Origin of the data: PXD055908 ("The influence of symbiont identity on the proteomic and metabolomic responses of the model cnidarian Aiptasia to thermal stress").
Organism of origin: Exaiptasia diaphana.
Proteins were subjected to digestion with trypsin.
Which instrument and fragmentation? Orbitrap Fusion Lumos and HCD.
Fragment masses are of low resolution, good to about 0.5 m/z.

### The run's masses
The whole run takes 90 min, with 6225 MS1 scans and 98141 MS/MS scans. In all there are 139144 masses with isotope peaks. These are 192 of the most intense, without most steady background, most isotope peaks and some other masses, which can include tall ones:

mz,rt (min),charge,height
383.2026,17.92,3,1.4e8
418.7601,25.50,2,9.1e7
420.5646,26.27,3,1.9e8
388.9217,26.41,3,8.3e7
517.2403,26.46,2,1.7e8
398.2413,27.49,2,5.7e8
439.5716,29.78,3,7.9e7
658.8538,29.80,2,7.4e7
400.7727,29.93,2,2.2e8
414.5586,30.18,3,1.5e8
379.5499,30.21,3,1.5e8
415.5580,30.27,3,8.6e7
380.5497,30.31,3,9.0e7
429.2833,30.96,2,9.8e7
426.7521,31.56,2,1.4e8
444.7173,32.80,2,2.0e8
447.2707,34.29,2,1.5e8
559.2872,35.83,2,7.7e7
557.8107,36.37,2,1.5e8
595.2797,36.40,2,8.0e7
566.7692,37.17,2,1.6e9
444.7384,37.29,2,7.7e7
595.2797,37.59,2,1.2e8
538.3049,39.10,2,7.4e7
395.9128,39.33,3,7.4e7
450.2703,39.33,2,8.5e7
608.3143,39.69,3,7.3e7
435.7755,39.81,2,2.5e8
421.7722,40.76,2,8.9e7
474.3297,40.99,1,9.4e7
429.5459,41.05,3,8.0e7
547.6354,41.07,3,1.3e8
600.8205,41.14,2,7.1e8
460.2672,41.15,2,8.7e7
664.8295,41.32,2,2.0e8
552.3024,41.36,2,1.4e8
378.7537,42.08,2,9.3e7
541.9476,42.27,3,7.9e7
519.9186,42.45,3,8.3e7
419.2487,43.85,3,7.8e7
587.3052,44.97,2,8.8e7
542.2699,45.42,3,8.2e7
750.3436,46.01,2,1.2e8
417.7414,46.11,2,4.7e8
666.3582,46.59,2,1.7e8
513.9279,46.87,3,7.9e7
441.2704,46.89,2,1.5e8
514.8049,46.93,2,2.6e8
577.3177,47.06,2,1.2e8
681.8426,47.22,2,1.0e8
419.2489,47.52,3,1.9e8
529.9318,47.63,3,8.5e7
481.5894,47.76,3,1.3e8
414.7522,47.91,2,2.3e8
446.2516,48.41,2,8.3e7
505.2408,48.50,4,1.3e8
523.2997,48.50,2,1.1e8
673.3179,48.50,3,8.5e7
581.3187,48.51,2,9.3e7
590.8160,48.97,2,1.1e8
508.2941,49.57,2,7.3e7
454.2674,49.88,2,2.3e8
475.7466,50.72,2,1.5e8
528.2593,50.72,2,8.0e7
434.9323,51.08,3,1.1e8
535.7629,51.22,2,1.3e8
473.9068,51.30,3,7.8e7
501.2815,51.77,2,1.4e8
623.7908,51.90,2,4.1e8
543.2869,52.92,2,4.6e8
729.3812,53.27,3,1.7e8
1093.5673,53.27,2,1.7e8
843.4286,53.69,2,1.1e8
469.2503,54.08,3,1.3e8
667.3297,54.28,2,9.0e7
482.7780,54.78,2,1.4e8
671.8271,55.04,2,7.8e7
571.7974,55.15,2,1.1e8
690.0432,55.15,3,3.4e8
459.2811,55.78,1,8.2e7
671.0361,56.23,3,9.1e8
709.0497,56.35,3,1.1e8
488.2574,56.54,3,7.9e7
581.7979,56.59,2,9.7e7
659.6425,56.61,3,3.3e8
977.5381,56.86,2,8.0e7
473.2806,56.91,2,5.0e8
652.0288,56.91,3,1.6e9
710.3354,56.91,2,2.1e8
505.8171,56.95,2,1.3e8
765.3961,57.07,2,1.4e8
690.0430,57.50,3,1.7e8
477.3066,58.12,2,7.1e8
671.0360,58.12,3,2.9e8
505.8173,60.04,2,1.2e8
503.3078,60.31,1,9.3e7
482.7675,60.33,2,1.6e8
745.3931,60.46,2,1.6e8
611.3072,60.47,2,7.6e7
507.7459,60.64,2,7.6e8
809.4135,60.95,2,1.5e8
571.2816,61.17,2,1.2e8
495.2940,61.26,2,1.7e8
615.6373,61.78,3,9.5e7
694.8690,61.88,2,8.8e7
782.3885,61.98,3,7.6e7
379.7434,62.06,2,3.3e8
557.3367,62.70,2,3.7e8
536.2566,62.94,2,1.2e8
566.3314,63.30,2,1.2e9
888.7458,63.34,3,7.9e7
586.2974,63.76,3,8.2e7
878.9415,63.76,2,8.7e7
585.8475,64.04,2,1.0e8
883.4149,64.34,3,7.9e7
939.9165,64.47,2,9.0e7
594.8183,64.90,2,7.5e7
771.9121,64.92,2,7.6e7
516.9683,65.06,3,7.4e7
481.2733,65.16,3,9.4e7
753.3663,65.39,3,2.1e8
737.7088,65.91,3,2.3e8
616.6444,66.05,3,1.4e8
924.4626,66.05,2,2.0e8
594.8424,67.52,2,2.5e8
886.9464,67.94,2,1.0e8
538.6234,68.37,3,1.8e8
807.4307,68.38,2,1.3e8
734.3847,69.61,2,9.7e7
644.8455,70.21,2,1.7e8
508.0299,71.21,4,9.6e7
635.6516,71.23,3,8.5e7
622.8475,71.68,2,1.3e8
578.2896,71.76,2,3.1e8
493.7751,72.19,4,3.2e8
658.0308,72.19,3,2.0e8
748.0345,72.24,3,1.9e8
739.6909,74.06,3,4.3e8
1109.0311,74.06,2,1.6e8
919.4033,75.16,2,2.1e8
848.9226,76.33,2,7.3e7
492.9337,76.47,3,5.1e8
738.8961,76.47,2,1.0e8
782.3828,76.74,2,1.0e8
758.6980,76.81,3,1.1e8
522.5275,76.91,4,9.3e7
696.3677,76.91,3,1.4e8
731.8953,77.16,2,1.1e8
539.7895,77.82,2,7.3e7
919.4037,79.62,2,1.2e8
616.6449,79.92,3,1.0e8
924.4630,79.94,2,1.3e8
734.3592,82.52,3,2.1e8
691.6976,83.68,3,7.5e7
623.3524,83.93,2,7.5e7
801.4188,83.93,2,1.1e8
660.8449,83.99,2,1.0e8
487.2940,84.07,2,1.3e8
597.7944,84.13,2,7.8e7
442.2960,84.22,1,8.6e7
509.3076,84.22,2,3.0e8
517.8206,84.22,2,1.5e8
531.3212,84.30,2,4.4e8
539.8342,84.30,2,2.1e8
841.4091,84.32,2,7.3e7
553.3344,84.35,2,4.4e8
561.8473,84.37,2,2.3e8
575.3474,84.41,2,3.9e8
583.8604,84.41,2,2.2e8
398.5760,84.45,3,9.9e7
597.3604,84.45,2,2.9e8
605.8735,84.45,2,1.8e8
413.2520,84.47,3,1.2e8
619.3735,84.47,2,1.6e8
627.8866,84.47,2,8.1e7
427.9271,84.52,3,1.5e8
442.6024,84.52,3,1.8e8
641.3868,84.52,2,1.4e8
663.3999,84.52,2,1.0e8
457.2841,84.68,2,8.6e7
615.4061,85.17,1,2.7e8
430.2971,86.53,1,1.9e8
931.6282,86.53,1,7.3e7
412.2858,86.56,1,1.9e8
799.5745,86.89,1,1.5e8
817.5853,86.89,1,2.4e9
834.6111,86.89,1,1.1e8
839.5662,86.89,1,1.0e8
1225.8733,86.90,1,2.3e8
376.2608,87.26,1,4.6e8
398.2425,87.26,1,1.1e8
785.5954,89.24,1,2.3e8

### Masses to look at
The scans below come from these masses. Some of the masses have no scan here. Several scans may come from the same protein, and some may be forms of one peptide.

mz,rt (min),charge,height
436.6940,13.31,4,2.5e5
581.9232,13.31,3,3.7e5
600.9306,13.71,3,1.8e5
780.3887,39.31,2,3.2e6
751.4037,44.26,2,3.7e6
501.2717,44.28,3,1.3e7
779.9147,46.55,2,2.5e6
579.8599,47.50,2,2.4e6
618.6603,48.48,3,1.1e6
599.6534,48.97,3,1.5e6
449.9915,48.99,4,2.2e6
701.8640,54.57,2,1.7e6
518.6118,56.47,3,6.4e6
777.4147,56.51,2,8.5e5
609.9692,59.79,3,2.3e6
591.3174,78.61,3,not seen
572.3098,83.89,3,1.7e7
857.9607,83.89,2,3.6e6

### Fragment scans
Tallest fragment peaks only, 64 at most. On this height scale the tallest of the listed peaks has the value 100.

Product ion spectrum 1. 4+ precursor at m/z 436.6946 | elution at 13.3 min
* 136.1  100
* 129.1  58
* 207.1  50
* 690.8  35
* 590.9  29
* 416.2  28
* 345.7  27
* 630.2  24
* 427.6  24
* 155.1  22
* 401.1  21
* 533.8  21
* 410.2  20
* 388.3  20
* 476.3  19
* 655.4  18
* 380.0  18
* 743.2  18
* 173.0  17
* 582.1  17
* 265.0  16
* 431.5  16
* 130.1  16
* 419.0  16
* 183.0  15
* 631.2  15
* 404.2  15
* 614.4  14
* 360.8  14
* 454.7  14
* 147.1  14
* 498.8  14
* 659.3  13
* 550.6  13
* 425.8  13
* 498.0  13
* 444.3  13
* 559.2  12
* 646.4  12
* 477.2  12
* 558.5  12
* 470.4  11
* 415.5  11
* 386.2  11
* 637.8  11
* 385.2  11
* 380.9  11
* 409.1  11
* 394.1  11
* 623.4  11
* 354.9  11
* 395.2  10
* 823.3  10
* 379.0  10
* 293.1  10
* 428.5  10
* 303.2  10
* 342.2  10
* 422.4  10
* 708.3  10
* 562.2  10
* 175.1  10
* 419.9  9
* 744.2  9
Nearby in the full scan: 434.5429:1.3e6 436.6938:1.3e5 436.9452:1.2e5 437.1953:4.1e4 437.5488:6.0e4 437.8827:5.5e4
Fragment matches:
147.1 → y(1)+
303.2 → y(2)+
708.3 → y(5)+
823.3 → y(6)+
476.3 → y(7)++
533.8 → y(8)++
590.9 → y(9)++
655.4 → y(10)++
690.8 → y(11)++
129.1 → y(1)-H2O+
207.1 → a(2)+
136.1 → imm. Y
Call: AYEAENDKDEM(ox)ERK (99%)

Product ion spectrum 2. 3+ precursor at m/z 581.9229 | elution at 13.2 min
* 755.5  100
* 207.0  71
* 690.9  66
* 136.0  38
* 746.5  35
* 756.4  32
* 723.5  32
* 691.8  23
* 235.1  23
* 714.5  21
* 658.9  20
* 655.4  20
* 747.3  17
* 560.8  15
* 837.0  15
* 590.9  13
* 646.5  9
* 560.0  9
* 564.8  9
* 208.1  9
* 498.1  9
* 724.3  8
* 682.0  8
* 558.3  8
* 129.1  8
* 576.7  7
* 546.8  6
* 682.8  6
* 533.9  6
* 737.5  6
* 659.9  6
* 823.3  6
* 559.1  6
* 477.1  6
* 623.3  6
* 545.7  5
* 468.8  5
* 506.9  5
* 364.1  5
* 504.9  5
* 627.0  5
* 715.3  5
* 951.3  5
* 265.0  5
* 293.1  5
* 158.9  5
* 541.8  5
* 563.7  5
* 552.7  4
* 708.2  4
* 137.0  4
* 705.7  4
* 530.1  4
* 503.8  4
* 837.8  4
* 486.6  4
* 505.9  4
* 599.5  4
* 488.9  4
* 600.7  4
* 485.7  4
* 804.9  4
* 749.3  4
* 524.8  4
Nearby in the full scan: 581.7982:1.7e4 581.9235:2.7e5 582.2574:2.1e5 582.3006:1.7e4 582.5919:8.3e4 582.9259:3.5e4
Same neutral mass as scan 1, at another charge and at about the same time. Recurring here: that scan's y(5)+, y(6)+, y(8)++, y(9)++, y(10)++ and y(11)++.
Fragment matches:
708.2 → y(5)+
823.3 → y(6)+
951.3 → y(7)+
533.9 → y(8)++
590.9 → y(9)++
655.4 → y(10)++
690.9 → y(11)++
755.5 → y(12)++
837.0 → y(13)++
235.1 → b(2)+
364.1 → b(3)+
129.1 → y(1)-H2O+
646.5 → y(10)-H2O++
746.5 → y(12)-H2O++
498.1 → y(12)-H2O+++
207.0 → a(2)+
136.0 → imm. Y
Call: AYEAENDKDEM(ox)ERK (99%)

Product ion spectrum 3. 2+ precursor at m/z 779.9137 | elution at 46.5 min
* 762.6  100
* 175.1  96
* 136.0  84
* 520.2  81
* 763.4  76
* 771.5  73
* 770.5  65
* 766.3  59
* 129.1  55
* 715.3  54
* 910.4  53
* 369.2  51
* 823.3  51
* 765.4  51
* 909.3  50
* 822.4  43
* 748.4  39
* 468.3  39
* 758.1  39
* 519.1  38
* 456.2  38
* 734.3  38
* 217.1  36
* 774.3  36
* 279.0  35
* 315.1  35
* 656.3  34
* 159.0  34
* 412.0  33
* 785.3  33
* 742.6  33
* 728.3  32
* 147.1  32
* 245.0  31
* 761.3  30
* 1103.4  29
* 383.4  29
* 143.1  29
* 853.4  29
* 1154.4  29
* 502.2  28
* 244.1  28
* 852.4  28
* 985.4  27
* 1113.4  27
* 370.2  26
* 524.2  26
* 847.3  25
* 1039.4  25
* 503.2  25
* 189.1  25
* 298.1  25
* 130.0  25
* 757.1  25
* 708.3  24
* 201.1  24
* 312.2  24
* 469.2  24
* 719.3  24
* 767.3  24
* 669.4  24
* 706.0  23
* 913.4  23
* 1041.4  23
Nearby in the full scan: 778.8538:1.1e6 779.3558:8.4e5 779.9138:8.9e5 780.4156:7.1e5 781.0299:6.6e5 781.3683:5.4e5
Fragment matches:
175.1 → y(1)+
774.3 → y(6)+
1103.4 → y(9)+
456.2 → b(3)+
656.3 → b(5)+
785.3 → b(6)+
913.4 → b(7)+
1041.4 → b(8)+
1154.4 → b(9)+
129.1 → a(1)+
Call: RIE(cam)SLEQQITER (50%); alternatively (cam)-RIESLEQQITER (5%); alternatively something unlisted (45%)
These differ only in where the modification sits.

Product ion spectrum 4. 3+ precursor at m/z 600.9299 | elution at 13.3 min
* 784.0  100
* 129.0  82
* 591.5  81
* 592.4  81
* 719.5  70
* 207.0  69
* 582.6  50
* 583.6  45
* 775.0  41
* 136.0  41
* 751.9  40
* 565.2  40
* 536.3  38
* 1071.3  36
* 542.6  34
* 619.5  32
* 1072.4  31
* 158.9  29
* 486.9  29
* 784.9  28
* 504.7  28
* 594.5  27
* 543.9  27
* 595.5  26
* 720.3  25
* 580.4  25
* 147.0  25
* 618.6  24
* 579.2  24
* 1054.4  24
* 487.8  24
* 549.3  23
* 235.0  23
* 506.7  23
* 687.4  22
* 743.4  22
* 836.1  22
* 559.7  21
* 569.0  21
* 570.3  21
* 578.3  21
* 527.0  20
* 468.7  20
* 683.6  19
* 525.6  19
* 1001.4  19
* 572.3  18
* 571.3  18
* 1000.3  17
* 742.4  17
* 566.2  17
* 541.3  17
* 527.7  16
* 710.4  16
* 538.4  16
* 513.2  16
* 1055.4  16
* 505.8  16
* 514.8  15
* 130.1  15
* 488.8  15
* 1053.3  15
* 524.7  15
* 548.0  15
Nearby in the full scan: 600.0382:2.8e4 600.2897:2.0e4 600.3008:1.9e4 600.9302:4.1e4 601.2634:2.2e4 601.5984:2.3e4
Fragment matches:
147.0 → y(1)+
579.2 → y(4)+
504.7 → y(7)++
619.5 → y(9)++
719.5 → y(11)++
784.0 → y(12)++
235.0 → b(2)+
129.0 → y(1)-H2O+
207.0 → a(2)+
136.0 → imm. Y
Call: AYEAENDKDE(cam)M(ox)ERK (30%); alternatively AYEAENDKD(cam)EM(ox)ERK (30%); alternatively AYEAENDKDEM(ox)E(cam)RK (5%); alternatively something unlisted (35%)
These differ only in where the modification sits.

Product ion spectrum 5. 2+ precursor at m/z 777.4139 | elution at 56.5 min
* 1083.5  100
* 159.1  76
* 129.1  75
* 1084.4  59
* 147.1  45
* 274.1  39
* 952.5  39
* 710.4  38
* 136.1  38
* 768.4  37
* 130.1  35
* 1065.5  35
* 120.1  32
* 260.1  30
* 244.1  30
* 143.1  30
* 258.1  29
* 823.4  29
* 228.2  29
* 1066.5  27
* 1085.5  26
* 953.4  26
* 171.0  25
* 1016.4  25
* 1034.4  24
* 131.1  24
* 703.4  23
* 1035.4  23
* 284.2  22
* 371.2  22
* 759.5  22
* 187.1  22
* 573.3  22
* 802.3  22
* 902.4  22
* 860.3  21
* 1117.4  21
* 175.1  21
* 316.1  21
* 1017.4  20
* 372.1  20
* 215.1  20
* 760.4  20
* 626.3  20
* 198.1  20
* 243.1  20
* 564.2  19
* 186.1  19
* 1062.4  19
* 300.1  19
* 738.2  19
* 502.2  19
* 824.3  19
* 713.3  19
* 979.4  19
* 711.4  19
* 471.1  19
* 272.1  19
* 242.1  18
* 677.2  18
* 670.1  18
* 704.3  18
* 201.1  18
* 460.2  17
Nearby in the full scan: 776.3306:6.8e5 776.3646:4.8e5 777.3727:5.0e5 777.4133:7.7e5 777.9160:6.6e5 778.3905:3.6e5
Fragment matches:
147.1 → y(1)+
260.1 → y(2)+
460.2 → y(4)+
573.3 → y(5)+
710.4 → y(6)+
823.4 → y(7)+
952.5 → y(8)+
1065.5 → y(9)+
626.3 → y(11)++
670.1 → y(12)++
159.1 → b(2)+
129.1 → y(1)-H2O+
242.1 → y(2)-H2O+
243.1 → y(2)-NH3+
371.2 → y(3)-H2O+
198.1 → b(3)-H2O+
471.1 → b(6)-H2O+
713.3 → b(8)-H2O+
768.4 → p-H2O++
711.4 → y(6)+ 13C
824.3 → y(7)+ 13C
953.4 → y(8)+ 13C
1066.5 → y(9)+ 13C
Call: GTGSGELEIHLAEIK (99%)

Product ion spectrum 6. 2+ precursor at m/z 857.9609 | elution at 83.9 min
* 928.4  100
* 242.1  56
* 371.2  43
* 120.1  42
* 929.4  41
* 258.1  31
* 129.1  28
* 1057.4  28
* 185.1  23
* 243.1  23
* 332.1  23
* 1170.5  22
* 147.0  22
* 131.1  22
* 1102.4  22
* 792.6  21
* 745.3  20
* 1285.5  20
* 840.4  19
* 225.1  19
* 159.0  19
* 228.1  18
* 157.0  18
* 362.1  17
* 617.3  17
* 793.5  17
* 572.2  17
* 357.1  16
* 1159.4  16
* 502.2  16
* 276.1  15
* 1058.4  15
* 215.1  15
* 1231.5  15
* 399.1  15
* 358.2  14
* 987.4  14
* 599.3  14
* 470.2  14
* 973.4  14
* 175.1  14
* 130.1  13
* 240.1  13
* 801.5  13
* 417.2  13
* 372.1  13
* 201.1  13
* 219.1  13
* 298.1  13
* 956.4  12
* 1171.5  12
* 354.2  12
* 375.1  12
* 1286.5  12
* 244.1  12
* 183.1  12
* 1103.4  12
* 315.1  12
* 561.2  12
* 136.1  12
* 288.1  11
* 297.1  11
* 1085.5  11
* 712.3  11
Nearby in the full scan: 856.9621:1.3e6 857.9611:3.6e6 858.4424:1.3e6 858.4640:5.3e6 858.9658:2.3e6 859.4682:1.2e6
Fragment matches:
147.0 → y(1)+
276.1 → y(2)+
502.2 → y(4)+
617.3 → y(5)+
745.3 → y(6)+
987.4 → y(8)+
1102.4 → y(9)+
1231.5 → y(10)+
801.5 → y(13)++
242.1 → b(2)+
371.2 → b(3)+
129.1 → y(1)-H2O+
258.1 → y(2)-H2O+
599.3 → y(5)-H2O+
1085.5 → y(9)-NH3+
225.1 → b(2)-NH3+
354.2 → b(3)-NH3+
840.4 → y(7)-H2O+ or b(7)-NH3+
372.1 → b(3)+ 13C
1103.4 → y(9)+ 13C
Call: IQELEDEIKDLLEK (99%)

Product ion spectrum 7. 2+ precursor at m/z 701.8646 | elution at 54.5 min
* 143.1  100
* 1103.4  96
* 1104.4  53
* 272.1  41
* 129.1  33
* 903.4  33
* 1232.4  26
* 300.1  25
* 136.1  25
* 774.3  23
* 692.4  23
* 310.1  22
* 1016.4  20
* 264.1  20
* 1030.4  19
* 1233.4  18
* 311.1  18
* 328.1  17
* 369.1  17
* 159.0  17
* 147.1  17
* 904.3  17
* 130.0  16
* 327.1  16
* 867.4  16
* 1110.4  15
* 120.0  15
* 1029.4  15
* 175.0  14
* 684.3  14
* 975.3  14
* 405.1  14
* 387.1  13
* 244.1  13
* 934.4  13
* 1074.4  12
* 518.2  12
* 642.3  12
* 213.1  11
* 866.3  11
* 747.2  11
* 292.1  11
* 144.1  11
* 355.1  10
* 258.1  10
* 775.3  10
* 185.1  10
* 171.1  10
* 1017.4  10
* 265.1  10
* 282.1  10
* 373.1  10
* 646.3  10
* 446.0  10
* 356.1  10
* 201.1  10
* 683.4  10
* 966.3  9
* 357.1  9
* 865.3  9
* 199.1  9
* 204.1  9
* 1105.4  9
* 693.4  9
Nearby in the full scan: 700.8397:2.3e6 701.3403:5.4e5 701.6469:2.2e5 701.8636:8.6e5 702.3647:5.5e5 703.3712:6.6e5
Fragment matches:
175.0 → y(1)+
405.1 → y(3)+
518.2 → y(4)+
646.3 → y(5)+
774.3 → y(6)+
903.4 → y(7)+
1016.4 → y(8)+
1103.4 → y(9)+
1232.4 → y(10)+
171.1 → b(1)+
300.1 → b(2)+
387.1 → b(3)+
282.1 → b(2)-H2O+
369.1 → b(3)-H2O+
867.4 → b(7)-H2O+
143.1 → a(1)+
272.1 → a(2)+
775.3 → y(6)+ 13C
904.3 → y(7)+ 13C
1017.4 → y(8)+ 13C
1104.4 → y(9)+ 13C
1233.4 → y(10)+ 13C
Call: (cam)-IESLEQQITER (70%); alternatively IE(cam)SLEQQITER (10%); alternatively something unlisted (20%)
These differ only in where the modification sits.

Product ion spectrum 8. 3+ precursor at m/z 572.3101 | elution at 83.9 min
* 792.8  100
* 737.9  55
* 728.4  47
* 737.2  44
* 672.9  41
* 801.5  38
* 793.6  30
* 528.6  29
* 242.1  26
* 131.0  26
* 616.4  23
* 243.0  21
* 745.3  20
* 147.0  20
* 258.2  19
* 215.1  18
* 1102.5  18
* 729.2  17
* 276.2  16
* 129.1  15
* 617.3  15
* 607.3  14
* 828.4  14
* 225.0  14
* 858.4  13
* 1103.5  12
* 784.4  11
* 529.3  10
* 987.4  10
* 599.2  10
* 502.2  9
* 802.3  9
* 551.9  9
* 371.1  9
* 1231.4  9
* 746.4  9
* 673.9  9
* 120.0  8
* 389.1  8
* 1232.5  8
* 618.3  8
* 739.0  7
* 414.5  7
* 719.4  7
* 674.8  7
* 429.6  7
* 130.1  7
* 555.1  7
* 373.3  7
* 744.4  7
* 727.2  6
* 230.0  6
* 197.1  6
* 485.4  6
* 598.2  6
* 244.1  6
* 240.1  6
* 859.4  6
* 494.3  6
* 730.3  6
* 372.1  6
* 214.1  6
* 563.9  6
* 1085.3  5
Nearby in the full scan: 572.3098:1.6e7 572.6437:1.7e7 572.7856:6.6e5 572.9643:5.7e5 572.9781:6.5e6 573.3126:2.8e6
Same neutral mass as scan 6, at another charge and at about the same time. The peaks in common include scan 6's y(2)+, y(4)+, y(5)+, y(6)+, y(8)+, y(9)+, y(10)+ and y(13)++.
Fragment matches:
147.0 → y(1)+
276.2 → y(2)+
389.1 → y(3)+
502.2 → y(4)+
617.3 → y(5)+
745.3 → y(6)+
373.3 → y(6)++
858.4 → y(7)+
987.4 → y(8)+
494.3 → y(8)++
1102.5 → y(9)+
551.9 → y(9)++
1231.4 → y(10)+
616.4 → y(10)++
672.9 → y(11)++
737.2 → y(12)++
801.5 → y(13)++
242.1 → b(2)+
371.1 → b(3)+
129.1 → y(1)-H2O+
258.2 → y(2)-H2O+
225.0 → b(2)-NH3+
214.1 → a(2)+
599.2 → y(5)-H2O+ or b(10)-NH3++
607.3 → b(10)++ or y(10)-H2O++
728.4 → y(12)-H2O++ or b(6)+
792.8 → y(13)-H2O++ or y(13)-NH3++
618.3 → y(5)+ 13C
746.4 → y(6)+ 13C
859.4 → y(7)+ 13C
1103.5 → y(9)+ 13C
1232.5 → y(10)+ 13C
Call: IQELEDEIKDLLEK (99%)

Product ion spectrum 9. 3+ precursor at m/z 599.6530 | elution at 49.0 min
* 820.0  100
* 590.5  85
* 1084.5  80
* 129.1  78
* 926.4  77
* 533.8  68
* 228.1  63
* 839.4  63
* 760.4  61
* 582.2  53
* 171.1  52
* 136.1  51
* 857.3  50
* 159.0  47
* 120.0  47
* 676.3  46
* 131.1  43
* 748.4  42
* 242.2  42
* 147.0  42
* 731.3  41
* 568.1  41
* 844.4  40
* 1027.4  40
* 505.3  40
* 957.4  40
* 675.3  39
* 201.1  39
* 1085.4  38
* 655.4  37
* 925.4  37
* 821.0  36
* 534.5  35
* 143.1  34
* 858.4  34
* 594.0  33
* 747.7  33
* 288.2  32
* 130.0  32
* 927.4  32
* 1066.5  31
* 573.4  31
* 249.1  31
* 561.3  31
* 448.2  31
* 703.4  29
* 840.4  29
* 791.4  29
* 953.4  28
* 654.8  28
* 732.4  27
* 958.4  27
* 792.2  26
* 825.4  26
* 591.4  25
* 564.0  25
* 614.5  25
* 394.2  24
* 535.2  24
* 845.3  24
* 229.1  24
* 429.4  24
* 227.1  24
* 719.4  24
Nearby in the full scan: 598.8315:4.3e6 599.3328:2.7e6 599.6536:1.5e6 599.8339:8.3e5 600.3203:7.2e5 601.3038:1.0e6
Against scan 5, this peptide measures about 243.12 Da heavier. The peaks in common include scan 5's b(2)+ and y(1)+. Shifted by that mass, divided by the ion's charge: that scan's y(4)+ to 703.4 (y(6)+ here), y(6)+ to 953.4 (y(8)+ here), y(7)+ to 1066.5 (y(9)+ here), y(12)++ to 791.4 (y(14)++ here).
Fragment matches:
147.0 → y(1)+
703.4 → y(6)+
953.4 → y(8)+
1066.5 → y(9)+
533.8 → y(9)++
654.8 → y(11)++
719.4 → y(12)++
791.4 → y(14)++
820.0 → y(15)++
159.0 → b(2)+
731.3 → b(8)+
844.4 → b(9)+
129.1 → y(1)-H2O+
614.5 → y(5)-H2O+
131.1 → a(2)+
845.3 → b(9)+ 13C
Call: GTGSGELEIHLAEIKDK (95%)

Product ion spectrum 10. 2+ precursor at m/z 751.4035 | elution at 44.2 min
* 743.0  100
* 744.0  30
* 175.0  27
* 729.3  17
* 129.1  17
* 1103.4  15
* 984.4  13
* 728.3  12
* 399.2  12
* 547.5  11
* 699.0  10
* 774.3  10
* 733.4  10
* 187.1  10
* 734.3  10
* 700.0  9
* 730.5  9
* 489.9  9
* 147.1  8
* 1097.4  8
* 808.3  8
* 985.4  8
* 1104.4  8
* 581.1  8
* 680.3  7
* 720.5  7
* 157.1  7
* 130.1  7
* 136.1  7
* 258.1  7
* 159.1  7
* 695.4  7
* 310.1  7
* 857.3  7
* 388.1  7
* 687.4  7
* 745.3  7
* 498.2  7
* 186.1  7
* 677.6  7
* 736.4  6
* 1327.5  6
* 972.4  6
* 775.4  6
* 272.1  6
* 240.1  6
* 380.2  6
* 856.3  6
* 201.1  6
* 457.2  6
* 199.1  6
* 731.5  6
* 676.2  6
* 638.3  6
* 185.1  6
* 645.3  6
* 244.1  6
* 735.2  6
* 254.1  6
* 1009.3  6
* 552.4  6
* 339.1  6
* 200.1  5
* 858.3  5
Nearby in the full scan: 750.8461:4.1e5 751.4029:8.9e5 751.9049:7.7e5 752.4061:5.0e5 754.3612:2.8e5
Fragment matches:
175.0 → y(1)+
774.3 → y(6)+
1103.4 → y(9)+
399.2 → b(3)+
728.3 → b(6)+
856.3 → b(7)+
984.4 → b(8)+
1097.4 → b(9)+
157.1 → y(1)-H2O+
581.1 → b(5)-H2O+
129.1 → a(1)+
775.4 → y(6)+ 13C
985.4 → b(8)+ 13C
1104.4 → y(9)+ 13C
Call: RIESLEQQITER (99%)

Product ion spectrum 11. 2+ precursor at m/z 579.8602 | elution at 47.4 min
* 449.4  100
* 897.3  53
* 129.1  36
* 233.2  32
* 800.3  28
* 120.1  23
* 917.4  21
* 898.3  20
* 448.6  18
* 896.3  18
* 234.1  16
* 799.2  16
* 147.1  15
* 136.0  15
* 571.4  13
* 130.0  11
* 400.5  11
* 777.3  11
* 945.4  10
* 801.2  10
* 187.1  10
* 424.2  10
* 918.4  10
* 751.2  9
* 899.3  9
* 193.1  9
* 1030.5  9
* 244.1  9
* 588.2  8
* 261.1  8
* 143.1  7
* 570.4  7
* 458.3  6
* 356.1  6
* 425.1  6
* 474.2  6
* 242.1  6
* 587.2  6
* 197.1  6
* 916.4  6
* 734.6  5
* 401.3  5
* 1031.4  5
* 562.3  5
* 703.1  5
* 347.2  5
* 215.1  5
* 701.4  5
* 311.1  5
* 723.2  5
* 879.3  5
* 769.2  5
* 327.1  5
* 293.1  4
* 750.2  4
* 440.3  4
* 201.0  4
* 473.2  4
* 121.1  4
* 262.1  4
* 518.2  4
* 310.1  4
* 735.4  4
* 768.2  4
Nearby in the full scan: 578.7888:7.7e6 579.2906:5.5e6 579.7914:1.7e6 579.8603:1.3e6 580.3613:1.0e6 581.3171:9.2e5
Fragment matches:
147.1 → y(1)+
347.2 → y(3)+
588.2 → y(5)+
701.4 → y(6)+
917.4 → y(8)+
1030.5 → y(9)+
458.3 → b(4)+
129.1 → y(1)-H2O+
570.4 → y(5)-H2O+
311.1 → b(3)-H2O+
440.3 → b(4)-H2O+
918.4 → y(8)+ 13C
1031.4 → y(9)+ 13C
Call: KLSELQISLK (90%)

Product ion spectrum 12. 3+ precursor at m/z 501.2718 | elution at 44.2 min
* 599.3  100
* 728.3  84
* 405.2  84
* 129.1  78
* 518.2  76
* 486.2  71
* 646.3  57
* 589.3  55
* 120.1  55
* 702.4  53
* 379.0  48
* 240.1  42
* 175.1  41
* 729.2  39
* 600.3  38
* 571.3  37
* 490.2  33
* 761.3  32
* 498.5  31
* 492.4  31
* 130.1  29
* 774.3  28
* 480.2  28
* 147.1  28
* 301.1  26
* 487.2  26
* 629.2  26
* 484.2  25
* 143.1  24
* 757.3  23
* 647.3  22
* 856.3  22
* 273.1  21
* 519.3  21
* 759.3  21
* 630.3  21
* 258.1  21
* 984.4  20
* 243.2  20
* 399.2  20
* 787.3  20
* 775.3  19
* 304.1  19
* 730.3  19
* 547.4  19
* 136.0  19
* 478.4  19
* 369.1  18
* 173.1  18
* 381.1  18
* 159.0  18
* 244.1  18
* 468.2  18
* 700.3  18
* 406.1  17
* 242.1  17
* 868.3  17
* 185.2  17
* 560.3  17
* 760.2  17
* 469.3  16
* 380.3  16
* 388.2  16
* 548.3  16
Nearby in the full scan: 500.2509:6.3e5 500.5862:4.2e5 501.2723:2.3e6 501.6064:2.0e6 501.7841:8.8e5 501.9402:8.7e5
The same neutral mass as scan 10, in a different charge state and at about the same time. Recurring here: that scan's b(3)+, b(6)+, b(7)+, b(8)+, y(1)+ and y(6)+.
Fragment matches:
175.1 → y(1)+
304.1 → y(2)+
405.2 → y(3)+
518.2 → y(4)+
646.3 → y(5)+
774.3 → y(6)+
399.2 → b(3)+
486.2 → b(4)+
599.3 → b(5)+
728.3 → b(6)+
856.3 → b(7)+
984.4 → b(8)+
757.3 → y(6)-NH3+
381.1 → b(3)-H2O+
468.2 → b(4)-H2O+
129.1 → a(1)+
242.1 → a(2)+
388.2 → y(3)-NH3+ or y(6)++
406.1 → y(3)+ 13C
487.2 → b(4)+ 13C
519.3 → y(4)+ 13C
600.3 → b(5)+ 13C
647.3 → y(5)+ 13C
729.2 → b(6)+ 13C
Call: RIESLEQQITER (99%)

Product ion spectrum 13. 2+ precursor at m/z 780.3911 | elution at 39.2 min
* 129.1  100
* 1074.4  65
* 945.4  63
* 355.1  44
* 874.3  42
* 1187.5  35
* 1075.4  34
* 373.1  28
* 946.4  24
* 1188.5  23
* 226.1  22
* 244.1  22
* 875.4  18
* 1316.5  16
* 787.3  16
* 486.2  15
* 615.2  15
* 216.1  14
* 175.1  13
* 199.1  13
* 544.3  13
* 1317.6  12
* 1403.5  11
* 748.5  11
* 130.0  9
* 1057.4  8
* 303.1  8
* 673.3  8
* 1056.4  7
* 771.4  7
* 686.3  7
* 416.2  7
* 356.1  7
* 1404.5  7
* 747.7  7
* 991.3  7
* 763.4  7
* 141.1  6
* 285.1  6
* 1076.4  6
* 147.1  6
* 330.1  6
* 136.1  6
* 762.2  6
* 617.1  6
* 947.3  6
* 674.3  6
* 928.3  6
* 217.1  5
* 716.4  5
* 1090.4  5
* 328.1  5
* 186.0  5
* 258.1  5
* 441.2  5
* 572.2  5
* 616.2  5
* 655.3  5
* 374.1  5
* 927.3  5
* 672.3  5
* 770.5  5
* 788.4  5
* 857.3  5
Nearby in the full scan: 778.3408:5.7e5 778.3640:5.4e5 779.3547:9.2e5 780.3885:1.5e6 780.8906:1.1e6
Fragment matches:
175.1 → y(1)+
303.1 → y(2)+
416.2 → y(3)+
544.3 → y(4)+
673.3 → y(5)+
787.3 → y(6)+
874.3 → y(7)+
945.4 → y(8)+
1074.4 → y(9)+
1187.5 → y(10)+
1316.5 → y(11)+
1403.5 → y(12)+
244.1 → b(2)+
373.1 → b(3)+
486.2 → b(4)+
615.2 → b(5)+
686.3 → b(6)+
285.1 → y(2)-H2O+
655.3 → y(5)-H2O+
857.3 → y(7)-NH3+
927.3 → y(8)-H2O+
928.3 → y(8)-NH3+
1056.4 → y(9)-H2O+
1057.4 → y(9)-NH3+
226.1 → b(2)-H2O+
355.1 → b(3)-H2O+
129.1 → a(1)+
216.1 → a(2)+
771.4 → p-H2O++
356.1 → b(3)-H2O+ 13C
374.1 → b(3)+ 13C
616.2 → b(5)+ 13C
788.4 → y(6)+ 13C
875.4 → y(7)+ 13C
946.4 → y(8)+ 13C
1075.4 → y(9)+ 13C
1188.5 → y(10)+ 13C
1317.6 → y(11)+ 13C
1404.5 → y(12)+ 13C
Call: (cam)-VSELEASNEQLQR (85%); alternatively something unlisted (15%)

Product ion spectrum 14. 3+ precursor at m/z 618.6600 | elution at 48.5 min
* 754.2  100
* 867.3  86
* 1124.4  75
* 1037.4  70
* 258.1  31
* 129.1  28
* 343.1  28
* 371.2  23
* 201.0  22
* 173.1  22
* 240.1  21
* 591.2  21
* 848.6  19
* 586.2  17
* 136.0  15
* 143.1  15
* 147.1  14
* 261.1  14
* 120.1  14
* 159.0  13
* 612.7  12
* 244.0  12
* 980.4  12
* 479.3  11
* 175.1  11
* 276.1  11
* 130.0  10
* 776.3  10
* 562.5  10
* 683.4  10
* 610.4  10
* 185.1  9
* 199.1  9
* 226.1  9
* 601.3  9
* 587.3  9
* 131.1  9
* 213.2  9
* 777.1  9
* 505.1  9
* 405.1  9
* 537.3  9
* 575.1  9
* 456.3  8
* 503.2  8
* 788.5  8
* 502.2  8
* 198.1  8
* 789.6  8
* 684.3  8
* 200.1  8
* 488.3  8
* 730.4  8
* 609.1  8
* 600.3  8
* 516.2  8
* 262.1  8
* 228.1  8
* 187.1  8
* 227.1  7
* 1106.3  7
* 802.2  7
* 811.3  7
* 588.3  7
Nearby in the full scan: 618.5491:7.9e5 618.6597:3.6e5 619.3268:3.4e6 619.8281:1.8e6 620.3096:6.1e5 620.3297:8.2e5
Fragment matches:
147.1 → y(1)+
503.2 → y(4)+
562.5 → y(9)++
683.4 → y(11)++
456.3 → y(11)+++
776.3 → y(13)++
848.6 → y(15)++
159.0 → b(2)+
129.1 → y(1)-H2O+
244.0 → y(2)-H2O+
198.1 → b(3)-H2O+
612.7 → p-H2O+++
Call: GTGSGELEIH(cam)LAEIKDK (20%); alternatively GTGSGELEIHLAE(cam)IKDK (10%); alternatively GTGSGELE(cam)IHLAEIKDK (5%); alternatively something unlisted (65%)
These differ only in where the modification sits.

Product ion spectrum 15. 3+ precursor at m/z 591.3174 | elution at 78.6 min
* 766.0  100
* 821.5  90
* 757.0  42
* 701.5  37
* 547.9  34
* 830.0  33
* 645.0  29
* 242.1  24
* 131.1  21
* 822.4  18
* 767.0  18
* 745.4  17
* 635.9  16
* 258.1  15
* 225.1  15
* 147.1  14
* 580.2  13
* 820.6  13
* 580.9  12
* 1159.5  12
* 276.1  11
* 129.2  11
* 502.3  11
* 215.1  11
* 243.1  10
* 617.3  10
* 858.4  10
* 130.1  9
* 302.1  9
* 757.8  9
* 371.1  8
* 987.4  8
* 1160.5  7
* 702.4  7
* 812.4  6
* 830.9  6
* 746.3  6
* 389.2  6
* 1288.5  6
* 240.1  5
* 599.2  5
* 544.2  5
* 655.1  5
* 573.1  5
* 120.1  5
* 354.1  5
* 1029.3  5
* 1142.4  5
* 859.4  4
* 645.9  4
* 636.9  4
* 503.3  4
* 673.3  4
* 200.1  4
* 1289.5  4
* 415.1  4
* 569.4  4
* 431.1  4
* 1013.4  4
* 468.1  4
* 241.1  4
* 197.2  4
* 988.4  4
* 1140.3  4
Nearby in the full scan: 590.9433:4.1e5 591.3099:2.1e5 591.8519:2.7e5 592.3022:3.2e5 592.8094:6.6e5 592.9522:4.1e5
Against scan 8, this peptide measures about 57.02 Da heavier. The peaks in common include scan 8's y(1)+, y(2)+, y(3)+, y(4)+, y(5)+, y(6)+, y(7)+ and y(8)+. Moved by the same mass, divided by the ion's charge: that scan's y(9)+ to 1159.5, y(9)++ to 580.2, y(10)+ to 1288.5, y(10)++ to 645.0, y(11)++ to 701.5.
Fragment matches:
147.1 → y(1)+
276.1 → y(2)+
389.2 → y(3)+
502.3 → y(4)+
617.3 → y(5)+
745.4 → y(6)+
858.4 → y(7)+
987.4 → y(8)+
1159.5 → y(9)+
580.2 → y(9)++
1288.5 → y(10)+
645.0 → y(10)++
701.5 → y(11)++
766.0 → y(12)++
830.0 → y(13)++
242.1 → b(2)+
371.1 → b(3)+
129.2 → y(1)-H2O+
258.1 → y(2)-H2O+
599.2 → y(5)-H2O+
757.0 → y(12)-H2O++
225.1 → b(2)-NH3+
354.1 → b(3)-NH3+
569.4 → b(9)-H2O++
635.9 → b(10)++ or y(10)-H2O++
503.3 → y(4)+ 13C
746.3 → y(6)+ 13C
859.4 → y(7)+ 13C
988.4 → y(8)+ 13C
1160.5 → y(9)+ 13C
1289.5 → y(10)+ 13C
Call: IQELED(cam)EIKDLLEK (70%); alternatively IQELEDE(cam)IKDLLEK (20%)
These differ only in where the modification sits.

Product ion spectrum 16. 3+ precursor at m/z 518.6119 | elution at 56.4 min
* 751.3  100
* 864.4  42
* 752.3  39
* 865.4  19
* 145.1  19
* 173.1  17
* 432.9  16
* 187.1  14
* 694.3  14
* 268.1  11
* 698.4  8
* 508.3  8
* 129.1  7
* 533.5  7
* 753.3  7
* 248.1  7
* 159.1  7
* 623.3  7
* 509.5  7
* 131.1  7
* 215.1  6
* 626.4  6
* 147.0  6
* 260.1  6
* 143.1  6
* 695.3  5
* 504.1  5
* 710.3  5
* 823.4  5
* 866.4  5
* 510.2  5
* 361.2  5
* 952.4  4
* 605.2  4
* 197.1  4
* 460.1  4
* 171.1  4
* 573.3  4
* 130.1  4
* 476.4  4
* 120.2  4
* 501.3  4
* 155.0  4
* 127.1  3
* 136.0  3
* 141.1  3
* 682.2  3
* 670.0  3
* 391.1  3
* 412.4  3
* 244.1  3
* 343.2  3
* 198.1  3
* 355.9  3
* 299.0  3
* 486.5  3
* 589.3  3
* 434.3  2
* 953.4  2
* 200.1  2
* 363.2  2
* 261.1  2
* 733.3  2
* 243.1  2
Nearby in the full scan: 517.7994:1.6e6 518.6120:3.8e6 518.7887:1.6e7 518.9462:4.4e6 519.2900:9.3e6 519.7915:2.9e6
The same neutral mass as scan 5, at another charge and at about the same time. The peaks in common include that scan's b(2)+, y(1)+, y(2)+, y(5)+, y(6)+, y(7)+, y(8)+ and y(11)++.
Fragment matches:
147.0 → y(1)+
260.1 → y(2)+
573.3 → y(5)+
710.3 → y(6)+
823.4 → y(7)+
952.4 → y(8)+
626.4 → y(11)++
698.4 → y(13)++
159.1 → b(2)+
953.4 → y(8)+ 13C
Call: GTGSGELEIHLAEIK (90%)

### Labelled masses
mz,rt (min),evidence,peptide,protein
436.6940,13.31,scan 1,AYEAENDKDEM(ox)ERK,Uncharacterized protein (A0A913XQA7)
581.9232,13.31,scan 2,AYEAENDKDEM(ox)ERK,Uncharacterized protein (A0A913XQA7)
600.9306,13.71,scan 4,AYEAENDKDE(cam)M(ox)ERK (only a guess),"Uncharacterized protein (A0A913XQA7), if the peptide is right"
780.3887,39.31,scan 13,(cam)-VSELEASNEQLQR,Uncharacterized protein (A0A913XQA7)
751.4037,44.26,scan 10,RIESLEQQITER,Uncharacterized protein (A0A913XQA7)
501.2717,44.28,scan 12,RIESLEQQITER,Uncharacterized protein (A0A913XQA7)
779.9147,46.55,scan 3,RIE(cam)SLEQQITER (uncertain),"Uncharacterized protein (A0A913XQA7), if the peptide is right"
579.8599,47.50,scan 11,KLSELQISLK,Uncharacterized protein (A0A913XQA7)
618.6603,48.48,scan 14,GTGSGELEIH(cam)LAEIKDK (only a guess),"Uncharacterized protein (A0A913XQA7), if the peptide is right"
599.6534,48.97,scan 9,GTGSGELEIHLAEIKDK,Uncharacterized protein (A0A913XQA7)
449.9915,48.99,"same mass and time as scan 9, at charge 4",GTGSGELEIHLAEIKDK,Uncharacterized protein (A0A913XQA7)
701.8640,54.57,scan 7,(cam)-IESLEQQITER (uncertain),"Uncharacterized protein (A0A913XQA7), if the peptide is right"
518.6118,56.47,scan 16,GTGSGELEIHLAEIK,Uncharacterized protein (A0A913XQA7)
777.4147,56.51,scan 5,GTGSGELEIHLAEIK,Uncharacterized protein (A0A913XQA7)
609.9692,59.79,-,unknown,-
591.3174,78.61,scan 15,IQELED(cam)EIKDLLEK (site uncertain),Uncharacterized protein (A0A913XQA7)
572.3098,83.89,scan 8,IQELEDEIKDLLEK,Uncharacterized protein (A0A913XQA7)
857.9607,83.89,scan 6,IQELEDEIKDLLEK,Uncharacterized protein (A0A913XQA7)

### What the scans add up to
- Scans 1, 2, 5, 6, 8, 9, 10, 11, 12, 13, 15 and 16: 7 peptides of Uncharacterized protein (A0A913XQA7). These scans cover residues 2320-2332, 2370-2379, 2385-2398, 2427-2440, 2467-2478 and 2496-2512 of its 2799 residues. Scans 3, 4, 7 and 14 may belong here too.